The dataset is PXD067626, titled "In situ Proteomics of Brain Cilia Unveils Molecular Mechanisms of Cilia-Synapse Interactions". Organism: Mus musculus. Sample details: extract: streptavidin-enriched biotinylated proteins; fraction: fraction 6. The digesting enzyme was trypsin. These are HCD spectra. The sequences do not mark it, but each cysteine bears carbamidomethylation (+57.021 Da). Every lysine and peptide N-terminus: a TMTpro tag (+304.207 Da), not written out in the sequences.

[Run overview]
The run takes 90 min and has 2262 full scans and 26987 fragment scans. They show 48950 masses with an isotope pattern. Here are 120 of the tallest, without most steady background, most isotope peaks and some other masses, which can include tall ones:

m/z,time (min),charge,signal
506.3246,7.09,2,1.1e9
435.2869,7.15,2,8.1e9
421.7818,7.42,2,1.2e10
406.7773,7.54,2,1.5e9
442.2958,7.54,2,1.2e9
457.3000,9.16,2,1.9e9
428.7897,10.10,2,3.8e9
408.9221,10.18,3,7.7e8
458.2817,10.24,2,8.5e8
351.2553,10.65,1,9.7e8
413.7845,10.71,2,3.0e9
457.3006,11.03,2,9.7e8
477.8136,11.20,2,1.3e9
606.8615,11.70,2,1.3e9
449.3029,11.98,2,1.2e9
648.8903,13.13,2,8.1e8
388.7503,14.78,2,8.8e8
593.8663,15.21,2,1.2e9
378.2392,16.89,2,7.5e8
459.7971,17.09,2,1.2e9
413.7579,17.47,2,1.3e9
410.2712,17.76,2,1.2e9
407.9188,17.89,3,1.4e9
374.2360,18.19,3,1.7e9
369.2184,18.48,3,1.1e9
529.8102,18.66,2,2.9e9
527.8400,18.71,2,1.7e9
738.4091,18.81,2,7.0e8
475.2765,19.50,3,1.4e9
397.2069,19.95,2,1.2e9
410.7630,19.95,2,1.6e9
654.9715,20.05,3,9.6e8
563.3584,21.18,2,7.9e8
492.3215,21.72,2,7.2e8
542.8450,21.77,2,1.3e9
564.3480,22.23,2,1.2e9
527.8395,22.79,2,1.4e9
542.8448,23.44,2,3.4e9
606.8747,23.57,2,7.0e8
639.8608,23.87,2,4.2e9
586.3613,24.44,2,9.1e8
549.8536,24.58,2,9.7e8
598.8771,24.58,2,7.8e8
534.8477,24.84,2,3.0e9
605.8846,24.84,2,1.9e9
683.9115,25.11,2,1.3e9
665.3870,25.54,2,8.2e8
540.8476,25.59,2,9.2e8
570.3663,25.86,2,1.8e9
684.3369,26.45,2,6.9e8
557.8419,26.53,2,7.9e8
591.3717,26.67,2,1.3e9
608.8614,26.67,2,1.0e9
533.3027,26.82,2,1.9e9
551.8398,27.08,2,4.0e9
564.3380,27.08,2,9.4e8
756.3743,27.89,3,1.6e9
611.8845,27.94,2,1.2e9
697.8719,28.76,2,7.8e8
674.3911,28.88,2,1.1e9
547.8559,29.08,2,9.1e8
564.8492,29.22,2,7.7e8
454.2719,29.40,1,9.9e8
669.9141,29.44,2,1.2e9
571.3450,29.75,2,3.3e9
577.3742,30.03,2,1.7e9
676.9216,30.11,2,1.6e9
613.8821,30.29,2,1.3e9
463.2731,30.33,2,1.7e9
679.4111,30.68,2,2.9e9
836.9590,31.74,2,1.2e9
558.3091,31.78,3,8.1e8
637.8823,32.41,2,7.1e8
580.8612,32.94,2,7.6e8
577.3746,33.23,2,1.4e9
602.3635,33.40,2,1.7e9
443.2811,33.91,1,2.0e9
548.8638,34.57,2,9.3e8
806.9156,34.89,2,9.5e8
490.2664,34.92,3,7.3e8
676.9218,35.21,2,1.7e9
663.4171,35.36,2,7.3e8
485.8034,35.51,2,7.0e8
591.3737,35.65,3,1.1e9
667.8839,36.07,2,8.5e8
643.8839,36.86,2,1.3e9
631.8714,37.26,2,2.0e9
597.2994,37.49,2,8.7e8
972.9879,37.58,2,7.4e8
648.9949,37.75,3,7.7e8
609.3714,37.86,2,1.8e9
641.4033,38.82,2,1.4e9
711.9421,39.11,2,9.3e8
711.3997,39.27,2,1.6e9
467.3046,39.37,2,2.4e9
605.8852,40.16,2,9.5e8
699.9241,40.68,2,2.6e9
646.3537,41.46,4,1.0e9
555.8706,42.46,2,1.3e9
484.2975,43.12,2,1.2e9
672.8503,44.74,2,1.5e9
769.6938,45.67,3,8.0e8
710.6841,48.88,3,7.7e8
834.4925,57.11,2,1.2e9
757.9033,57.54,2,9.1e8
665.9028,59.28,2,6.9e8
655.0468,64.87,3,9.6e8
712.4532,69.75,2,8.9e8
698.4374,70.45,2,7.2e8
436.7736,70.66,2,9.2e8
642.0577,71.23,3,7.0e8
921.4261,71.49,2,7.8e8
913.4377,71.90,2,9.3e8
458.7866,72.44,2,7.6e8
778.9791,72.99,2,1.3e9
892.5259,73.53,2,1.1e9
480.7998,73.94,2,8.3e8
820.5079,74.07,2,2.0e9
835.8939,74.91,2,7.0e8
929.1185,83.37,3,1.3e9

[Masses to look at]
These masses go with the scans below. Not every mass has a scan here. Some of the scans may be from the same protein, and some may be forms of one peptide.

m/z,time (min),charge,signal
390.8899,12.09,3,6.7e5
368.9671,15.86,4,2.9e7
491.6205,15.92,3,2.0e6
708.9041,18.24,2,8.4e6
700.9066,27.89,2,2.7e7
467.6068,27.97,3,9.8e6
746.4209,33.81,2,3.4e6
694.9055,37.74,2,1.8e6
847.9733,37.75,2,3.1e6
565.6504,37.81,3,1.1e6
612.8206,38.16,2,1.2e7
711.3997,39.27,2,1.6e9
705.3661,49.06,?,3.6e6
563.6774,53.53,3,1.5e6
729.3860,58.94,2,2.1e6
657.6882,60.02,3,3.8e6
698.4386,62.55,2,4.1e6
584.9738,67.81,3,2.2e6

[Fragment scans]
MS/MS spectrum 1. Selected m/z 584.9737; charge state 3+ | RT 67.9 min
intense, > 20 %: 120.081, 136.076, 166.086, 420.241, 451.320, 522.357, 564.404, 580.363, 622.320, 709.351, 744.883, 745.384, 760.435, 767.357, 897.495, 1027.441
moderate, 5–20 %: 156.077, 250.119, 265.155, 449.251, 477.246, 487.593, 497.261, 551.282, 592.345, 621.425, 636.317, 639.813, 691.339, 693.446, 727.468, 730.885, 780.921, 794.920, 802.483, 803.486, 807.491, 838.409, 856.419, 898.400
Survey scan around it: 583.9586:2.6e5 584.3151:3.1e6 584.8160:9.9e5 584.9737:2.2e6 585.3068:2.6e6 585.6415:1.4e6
Ions assigned: imm. F (120.081); y1 (166.086); y2 (265.155); b1 (420.241); y7^2+ (449.251); b2 (551.282); b3 (622.320); b8^2+ (639.813); b4-18 (691.339); b4 (709.351); b10^2+ (744.883); b10^2+ isotope (745.384); y6 (760.435); b5-18 (838.409); b5 (856.419); y7 (897.495)
Top candidate: DMASFHERPIVF
Match confidence: 0.99
From: NADP-dependent malic enzyme, mitochondrial (Me3, Q8BMF3)

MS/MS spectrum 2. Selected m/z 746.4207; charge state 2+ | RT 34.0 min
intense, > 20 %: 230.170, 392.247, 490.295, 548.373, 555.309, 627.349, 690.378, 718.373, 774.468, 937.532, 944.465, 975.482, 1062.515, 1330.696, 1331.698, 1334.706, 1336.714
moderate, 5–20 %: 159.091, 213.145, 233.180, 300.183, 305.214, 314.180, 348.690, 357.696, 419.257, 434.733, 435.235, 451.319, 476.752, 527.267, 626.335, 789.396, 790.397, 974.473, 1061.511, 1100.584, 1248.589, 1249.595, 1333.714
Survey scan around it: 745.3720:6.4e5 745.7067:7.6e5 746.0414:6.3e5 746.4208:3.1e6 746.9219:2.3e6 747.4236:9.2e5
Ions assigned: intact tag (305.214); b1 (392.247); y1 (451.319); y2 (548.373); b2 (555.309); a3 (690.378); b3 (718.373); y4 (774.468); y5 (937.532); b5 (944.465)
Top candidate: SYYPEPK
Match confidence: 0.95
From: NADP-dependent malic enzyme, mitochondrial (Me3, Q8BMF3)

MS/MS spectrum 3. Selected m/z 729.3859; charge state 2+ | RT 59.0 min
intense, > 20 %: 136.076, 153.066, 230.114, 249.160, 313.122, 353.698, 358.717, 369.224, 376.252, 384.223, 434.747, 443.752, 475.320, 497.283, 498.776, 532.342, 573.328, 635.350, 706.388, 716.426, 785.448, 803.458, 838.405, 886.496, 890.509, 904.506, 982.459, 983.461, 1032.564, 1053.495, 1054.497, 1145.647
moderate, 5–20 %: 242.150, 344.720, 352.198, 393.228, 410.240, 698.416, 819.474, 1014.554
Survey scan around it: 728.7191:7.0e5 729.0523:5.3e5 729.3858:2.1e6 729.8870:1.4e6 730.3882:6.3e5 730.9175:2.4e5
Ions assigned: imm. Y (136.076); internal TQ (230.114); internal QL (242.150); y2 (313.122); b1 (376.252); b2 (475.320); b3 (532.342); b5-18 (698.416); b5 (716.426); b6-18 (785.448); b6 (803.458); b7-18 (886.496); b7 (904.506); b8-18 (1014.554); b8 (1032.564); b9 (1145.647)
Top candidate: AVGPSSTQLYM
Match confidence: 0.99
From: Cytoplasmic FMR1-interacting protein 2 (Cyfip2, Q5SQX6) (or a close relative)

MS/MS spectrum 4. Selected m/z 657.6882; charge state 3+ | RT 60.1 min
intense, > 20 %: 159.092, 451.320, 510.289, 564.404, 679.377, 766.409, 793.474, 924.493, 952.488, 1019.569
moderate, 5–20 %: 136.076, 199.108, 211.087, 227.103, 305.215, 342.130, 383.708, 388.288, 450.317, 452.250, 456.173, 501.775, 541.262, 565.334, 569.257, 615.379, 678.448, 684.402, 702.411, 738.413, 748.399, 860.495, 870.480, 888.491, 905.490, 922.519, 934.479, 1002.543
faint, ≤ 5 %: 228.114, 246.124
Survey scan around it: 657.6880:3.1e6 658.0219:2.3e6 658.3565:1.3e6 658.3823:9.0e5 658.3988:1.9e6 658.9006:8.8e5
Ions assigned: imm. W (159.092); internal PE-28 (199.108); internal PE (227.103); intact tag (305.215); internal PED (342.130); y1 (451.320); b1 (452.250); internal PEDN (456.173); y6-17^2+ (501.775); y6^2+ (510.289); y2 (564.404); b2 (565.334); internal PEDNI (569.257); b3-64 (615.379); y3 (678.448); b3 (679.377); b4-64 (702.411); a4 (738.413); b4-18 (748.399); b4 (766.409); y4 (793.474); b5-64 (888.491); y5-17 (905.490); y5 (922.519); a5 (924.493); b5-18 (934.479); b5 (952.488); y6-17 (1002.543); y6 (1019.569)
Top candidate: M[Oxidation]LNSWPEDNIK
Match confidence: 0.99
From: NADP-dependent malic enzyme, mitochondrial (Me3, Q8BMF3)

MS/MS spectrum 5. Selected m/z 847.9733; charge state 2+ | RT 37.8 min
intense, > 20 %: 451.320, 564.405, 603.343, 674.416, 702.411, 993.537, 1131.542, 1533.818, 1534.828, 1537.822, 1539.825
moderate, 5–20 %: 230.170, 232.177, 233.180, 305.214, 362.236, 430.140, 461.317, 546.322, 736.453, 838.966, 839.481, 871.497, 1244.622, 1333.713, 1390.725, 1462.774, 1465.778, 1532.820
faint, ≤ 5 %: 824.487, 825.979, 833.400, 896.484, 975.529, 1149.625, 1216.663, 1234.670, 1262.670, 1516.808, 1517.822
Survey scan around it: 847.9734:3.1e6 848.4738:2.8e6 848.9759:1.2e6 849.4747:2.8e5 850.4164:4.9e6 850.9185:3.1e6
Ions assigned: intact tag (305.214); b1 (362.236); internal PCGD (430.140); y1 (451.320); b3 (546.322); y2 (564.405); b4 (603.343); a5 (674.416); b5 (702.411); y4 (736.453); prec-18^2+ (838.966); y5 (896.484); y6-18 (975.529); y6 (993.537); b9 (1131.542); y8 (1149.625); b10 (1244.622); y10 (1333.713)
Top candidate: GPSGVPCGDIK
Match confidence: 0.99
From: Metabotropic glutamate receptor 7 (Grm7, Q68ED2)

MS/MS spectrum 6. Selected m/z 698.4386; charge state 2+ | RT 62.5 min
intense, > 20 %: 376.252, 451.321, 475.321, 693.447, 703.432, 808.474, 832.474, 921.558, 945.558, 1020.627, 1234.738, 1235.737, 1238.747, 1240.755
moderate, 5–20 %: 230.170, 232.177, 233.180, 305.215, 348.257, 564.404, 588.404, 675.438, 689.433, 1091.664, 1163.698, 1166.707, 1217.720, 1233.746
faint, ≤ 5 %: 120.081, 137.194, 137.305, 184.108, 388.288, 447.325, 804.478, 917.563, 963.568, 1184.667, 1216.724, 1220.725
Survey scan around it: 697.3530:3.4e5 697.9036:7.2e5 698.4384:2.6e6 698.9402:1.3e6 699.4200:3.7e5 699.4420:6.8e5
Ions assigned: intact tag (305.215); a1 (348.257); b1 (376.252); a2 (447.325); y1 (451.321); b2 (475.321); y2 (564.404); b3 (588.404); y3-18 (675.438); prec-18^2+ (689.433); y3 (693.447); b4 (703.432); a5 (804.478); y4 (808.474); b5 (832.474); a6 (917.563); y5 (921.558); b6 (945.558); y6 (1020.627)
Top candidate: AVLDELK
Match confidence: 0.99
From: Cytoplasmic FMR1-interacting protein 2 (Cyfip2, Q5SQX6) (or a close relative)

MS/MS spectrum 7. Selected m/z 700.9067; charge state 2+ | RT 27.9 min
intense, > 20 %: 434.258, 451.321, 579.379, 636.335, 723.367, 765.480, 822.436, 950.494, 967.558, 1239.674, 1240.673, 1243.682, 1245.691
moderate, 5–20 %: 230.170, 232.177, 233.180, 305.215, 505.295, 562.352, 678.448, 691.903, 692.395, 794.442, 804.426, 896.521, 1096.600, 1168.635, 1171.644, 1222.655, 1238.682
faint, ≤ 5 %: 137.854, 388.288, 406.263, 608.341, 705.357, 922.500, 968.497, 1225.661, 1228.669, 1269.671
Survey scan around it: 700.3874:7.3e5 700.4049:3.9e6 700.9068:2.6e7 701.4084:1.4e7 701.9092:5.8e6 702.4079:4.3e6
Ions assigned: intact tag (305.215); a1 (406.263); b1 (434.258); y1 (451.321); b2 (505.295); y2-17 (562.352); y2 (579.379); a3 (608.341); b3 (636.335); y3 (678.448); prec-18^2+ (691.903); prec-17^2+ (692.395); b4-18 (705.357); b4 (723.367); y4 (765.480); a5 (794.442); b5-18 (804.426); b5 (822.436); y5 (896.521); a6 (922.500); b6 (950.494); y6 (967.558)
Top candidate: EAMSVQK
Match confidence: 0.99
From: NADP-dependent malic enzyme, mitochondrial (Me3, Q8BMF3)

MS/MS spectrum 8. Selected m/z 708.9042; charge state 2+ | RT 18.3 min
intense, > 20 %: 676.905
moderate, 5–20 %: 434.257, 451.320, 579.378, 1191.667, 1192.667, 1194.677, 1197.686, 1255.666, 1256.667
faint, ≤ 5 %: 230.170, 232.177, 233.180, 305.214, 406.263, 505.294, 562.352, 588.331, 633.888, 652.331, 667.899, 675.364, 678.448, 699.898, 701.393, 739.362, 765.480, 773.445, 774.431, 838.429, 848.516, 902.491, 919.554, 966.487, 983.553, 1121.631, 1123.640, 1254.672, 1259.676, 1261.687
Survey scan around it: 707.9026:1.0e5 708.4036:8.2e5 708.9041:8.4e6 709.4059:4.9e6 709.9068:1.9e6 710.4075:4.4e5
Against scan 7, the neutral mass is about 15.99 Da heavier. Recurring here: that scan's b1, b2, y1, y2, y3 and y4. Shifted by that mass: that scan's b3 to 652.331, b4 to 739.362, b5 to 838.429, b6 to 966.487, y6 to 983.553.
Ions assigned: intact tag (305.214); a1 (406.263); b1 (434.257); y1 (451.320); b2 (505.294); y2-17 (562.352); y2 (579.378); b3-64 (588.331); b3 (652.331); b4-64 (675.364); prec-64^2+ (676.905); y3 (678.448); prec-18^2+ (699.898); b4 (739.362); y4 (765.480); b5-64 (774.431); b5 (838.429); y5-64 (848.516); b6-64 (902.491); y6-64 (919.554); b6 (966.487); y6 (983.553)
Top candidate: EAM[Oxidation]SVQK
Match confidence: 0.99
From: NADP-dependent malic enzyme, mitochondrial (Me3, Q8BMF3)

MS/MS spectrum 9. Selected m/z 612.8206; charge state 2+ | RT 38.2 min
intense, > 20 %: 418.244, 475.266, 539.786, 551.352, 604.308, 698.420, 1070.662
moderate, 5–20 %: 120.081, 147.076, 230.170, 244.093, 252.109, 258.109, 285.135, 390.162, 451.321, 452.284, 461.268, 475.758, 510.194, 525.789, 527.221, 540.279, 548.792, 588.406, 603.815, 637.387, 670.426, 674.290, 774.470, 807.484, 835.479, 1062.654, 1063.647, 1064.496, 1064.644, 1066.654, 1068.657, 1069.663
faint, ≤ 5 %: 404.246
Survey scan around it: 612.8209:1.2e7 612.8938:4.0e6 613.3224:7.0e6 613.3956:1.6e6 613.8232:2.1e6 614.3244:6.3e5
Ions assigned: imm. F (120.081); y1 (147.076); internal NE (244.093); internal HN (252.109); y2-18 (258.109); internal FH (285.135); y3 (390.162); b4^2+ (418.244); b1 (452.284); b5^2+ (475.266); y4-17 (510.194); y4 (527.221); b6^2+ (539.786); b2 (551.352); prec-18^2+ (603.815); prec-17^2+ (604.308); a3 (670.426); y5 (674.290); b3 (698.420); a4 (807.484); b4 (835.479)
Top candidate: FVFHNEQ
Match confidence: 0.99
From: Four and a half LIM domains protein 1 (Fhl1, P97447)

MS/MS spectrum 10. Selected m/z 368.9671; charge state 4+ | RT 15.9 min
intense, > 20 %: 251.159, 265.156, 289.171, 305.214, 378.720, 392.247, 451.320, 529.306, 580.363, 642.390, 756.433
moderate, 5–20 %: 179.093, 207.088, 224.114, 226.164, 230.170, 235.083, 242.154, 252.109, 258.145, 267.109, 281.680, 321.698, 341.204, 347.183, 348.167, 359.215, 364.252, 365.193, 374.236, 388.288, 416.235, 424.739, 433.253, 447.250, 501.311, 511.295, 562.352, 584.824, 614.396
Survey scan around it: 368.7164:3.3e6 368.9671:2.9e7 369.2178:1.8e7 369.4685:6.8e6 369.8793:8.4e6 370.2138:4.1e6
Ions assigned: internal NH-28 (224.114); y1^2+ (226.164); internal NH (252.109); b2^2+ (265.156); internal HE (267.109); y2-18^2+ (281.680); intact tag (305.214); b3^2+ (321.698); y3^2+ (359.215); a1 (364.252); internal HLN (365.193); b4^2+ (378.720); b1 (392.247); y4^2+ (416.235); b5^2+ (447.250); y1 (451.320); a2 (501.311); b2-18 (511.295); b2 (529.306); y2-18 (562.352); y2 (580.363); a3 (614.396); b3 (642.390); b4 (756.433)
Top candidate: SHLNHEK
Match confidence: 0.99
From: NADP-dependent malic enzyme, mitochondrial (Me3, Q8BMF3)

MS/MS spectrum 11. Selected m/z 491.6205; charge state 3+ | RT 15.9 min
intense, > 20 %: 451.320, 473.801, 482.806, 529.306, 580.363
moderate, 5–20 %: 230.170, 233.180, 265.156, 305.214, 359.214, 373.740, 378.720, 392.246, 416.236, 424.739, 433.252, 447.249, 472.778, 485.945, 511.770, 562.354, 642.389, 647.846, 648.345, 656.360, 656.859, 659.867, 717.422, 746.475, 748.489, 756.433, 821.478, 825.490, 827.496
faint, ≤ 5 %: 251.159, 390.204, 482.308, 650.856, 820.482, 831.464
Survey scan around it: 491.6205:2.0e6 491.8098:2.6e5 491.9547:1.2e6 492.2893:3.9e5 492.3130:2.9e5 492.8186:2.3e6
Same neutral mass as scan 10, at another charge and at about the same time. Recurring here: scan 10's b3, b4, b4^2+, b5^2+, y1, y2, y3^2+ and y4^2+.
Ions assigned: b2^2+ (265.156); intact tag (305.214); y3^2+ (359.214); b4^2+ (378.720); b1 (392.246); y4^2+ (416.236); b5^2+ (447.249); y1 (451.320); y5^2+ (472.778); prec-17^3+ (485.945); b6^2+ (511.770); b2 (529.306); y2-18 (562.354); y2 (580.363); b3 (642.389); y3 (717.422); b4 (756.433); y4 (831.464)
Top candidate: SHLNHEK
Match confidence: 0.99
From: NADP-dependent malic enzyme, mitochondrial (Me3, Q8BMF3)

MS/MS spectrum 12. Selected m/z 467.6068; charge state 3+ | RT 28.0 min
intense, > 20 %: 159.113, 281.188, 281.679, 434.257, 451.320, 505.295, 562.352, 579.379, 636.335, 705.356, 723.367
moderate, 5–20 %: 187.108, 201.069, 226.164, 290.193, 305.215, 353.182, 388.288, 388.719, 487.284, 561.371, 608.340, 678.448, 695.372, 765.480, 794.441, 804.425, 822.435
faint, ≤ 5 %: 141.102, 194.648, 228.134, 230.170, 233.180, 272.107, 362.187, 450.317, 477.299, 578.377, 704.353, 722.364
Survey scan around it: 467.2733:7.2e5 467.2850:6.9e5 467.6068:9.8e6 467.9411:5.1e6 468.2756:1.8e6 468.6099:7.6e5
Same neutral mass as scan 7, at another charge and at about the same time. The peaks in common include scan 7's b2, b3, b4, b5, y1, y2, y3 and y4.
Ions assigned: internal SV-28 (159.113); internal SV (187.108); y1^2+ (226.164); internal VQ (228.134); y2-17^2+ (281.679); y2^2+ (290.193); intact tag (305.215); b1 (434.257); y1 (451.320); a2 (477.299); b2-18 (487.284); b2 (505.295); y2-18 (561.371); y2-17 (562.352); y2 (579.379); a3 (608.340); b3 (636.335); y3 (678.448); a4 (695.372); b4-18 (705.356); b4 (723.367); y4 (765.480); a5 (794.441); b5-18 (804.425); b5 (822.435)
Top candidate: EAMSVQK
Match confidence: 0.99
From: NADP-dependent malic enzyme, mitochondrial (Me3, Q8BMF3)

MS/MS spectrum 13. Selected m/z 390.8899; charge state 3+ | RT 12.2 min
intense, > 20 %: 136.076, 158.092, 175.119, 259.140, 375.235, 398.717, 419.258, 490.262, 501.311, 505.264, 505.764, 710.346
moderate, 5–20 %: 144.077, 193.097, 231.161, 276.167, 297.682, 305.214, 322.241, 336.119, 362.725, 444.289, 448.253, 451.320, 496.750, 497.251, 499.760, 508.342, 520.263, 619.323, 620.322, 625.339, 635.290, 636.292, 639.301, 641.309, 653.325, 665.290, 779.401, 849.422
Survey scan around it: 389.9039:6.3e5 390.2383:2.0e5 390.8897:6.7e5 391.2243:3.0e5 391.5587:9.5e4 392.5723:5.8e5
Ions assigned: imm. Y (136.076); y1-17 (158.092); y1 (175.119); b1^2+ (231.161); y2-17 (259.140); y2 (276.167); intact tag (305.214); internal GYD (336.119); y3 (375.235); b4^2+ (398.717); b5^2+ (448.253); y4 (490.262); b2-17 (501.311); y5 (653.325); y6 (710.346); b4-17 (779.401)
Top candidate: RGYDVTR
Match confidence: 0.99
From: NADP-dependent malic enzyme, mitochondrial (Me3, Q8BMF3)

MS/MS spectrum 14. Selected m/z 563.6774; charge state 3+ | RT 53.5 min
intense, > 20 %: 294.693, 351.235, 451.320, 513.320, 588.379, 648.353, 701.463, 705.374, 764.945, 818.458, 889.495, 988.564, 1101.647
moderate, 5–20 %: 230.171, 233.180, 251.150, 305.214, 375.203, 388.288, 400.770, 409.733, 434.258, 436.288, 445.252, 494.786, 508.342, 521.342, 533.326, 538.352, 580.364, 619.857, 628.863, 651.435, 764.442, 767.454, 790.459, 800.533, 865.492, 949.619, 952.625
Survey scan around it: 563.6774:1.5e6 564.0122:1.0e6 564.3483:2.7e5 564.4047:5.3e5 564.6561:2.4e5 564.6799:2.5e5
Ions assigned: internal LH (251.150); y2^2+ (294.693); intact tag (305.214); y3^2+ (351.235); y4^2+ (400.770); b1 (434.258); y5^2+ (436.288); y1 (451.320); y7^2+ (521.342); b2 (533.326); y2 (588.379); b9^2+ (619.857); b3 (648.353); y3 (701.463); b4 (705.374); a5 (790.459); y4 (800.533); b5 (818.458); b6 (889.495); b7 (988.564); b8 (1101.647)
Top candidate: EVN[Deamidated]GIAVLHK
Match confidence: 0.99
From: MAGUK p55 subfamily member 3 (Mpp3, O88910)

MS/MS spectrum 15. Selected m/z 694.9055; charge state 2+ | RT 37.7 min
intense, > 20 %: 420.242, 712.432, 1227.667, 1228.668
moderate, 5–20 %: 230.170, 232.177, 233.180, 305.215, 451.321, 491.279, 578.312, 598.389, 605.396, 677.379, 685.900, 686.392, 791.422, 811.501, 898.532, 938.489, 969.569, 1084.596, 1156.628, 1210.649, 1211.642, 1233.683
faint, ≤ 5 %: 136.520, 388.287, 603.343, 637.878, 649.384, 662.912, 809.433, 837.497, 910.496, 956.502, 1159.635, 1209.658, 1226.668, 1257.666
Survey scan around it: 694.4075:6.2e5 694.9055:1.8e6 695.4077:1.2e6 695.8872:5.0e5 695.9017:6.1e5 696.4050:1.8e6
Ions assigned: intact tag (305.215); b1 (420.242); y1 (451.321); b2 (491.279); b3 (578.312); y2 (598.389); a4 (649.384); b4 (677.379); prec-18^2+ (685.900); prec-17^2+ (686.392); y3 (712.432); b5 (791.422); y4 (811.501); y5 (898.532); a6 (910.496); b6 (938.489); y6 (969.569)
Top candidate: DASVNFK
Match confidence: 0.99
From: Integrator complex subunit 1 (Ints1, Q6P4S8)

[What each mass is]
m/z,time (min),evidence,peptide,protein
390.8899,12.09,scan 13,RGYDVTR,Me3
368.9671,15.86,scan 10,SHLNHEK,Me3
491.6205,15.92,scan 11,SHLNHEK,Me3
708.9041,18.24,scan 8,EAM[Oxidation]SVQK,Me3
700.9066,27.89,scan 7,EAMSVQK,Me3
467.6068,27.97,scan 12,EAMSVQK,Me3
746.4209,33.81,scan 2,SYYPEPK,Me3
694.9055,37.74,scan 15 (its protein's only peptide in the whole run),DASVNFK,Ints1 (rests on one peptide)
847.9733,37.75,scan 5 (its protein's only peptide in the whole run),GPSGVPCGDIK,Grm7 (rests on one peptide)
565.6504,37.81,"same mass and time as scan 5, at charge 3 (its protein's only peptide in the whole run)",GPSGVPCGDIK,Grm7 (rests on one peptide)
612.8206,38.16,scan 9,FVFHNEQ,Fhl1
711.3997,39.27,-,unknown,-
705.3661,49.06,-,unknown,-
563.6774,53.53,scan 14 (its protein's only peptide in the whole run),EVN[Deamidated]GIAVLHK,Mpp3 (rests on one peptide)
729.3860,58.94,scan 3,AVGPSSTQLYM,Cyfip2 (or a close relative)
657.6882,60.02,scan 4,M[Oxidation]LNSWPEDNIK,Me3
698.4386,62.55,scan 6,AVLDELK,Cyfip2 (or a close relative)
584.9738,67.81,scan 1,DMASFHERPIVF,Me3

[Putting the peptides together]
- Scans 1, 2, 4, 7, 8, 10, 11, 12 and 13: 6 peptides of NADP-dependent malic enzyme, mitochondrial (Me3, Q8BMF3). These scans cover residues 49-55, 171-181, 380-386, 428-439, 563-569 and 597-603 of its 604 residues.
- Scans 3 and 6: 2 peptides of Cytoplasmic FMR1-interacting protein 2 (Cyfip2, Q5SQX6). These scans cover residues 169-175 and 550-560 of its 1253 residues. Each could also come from a close relative.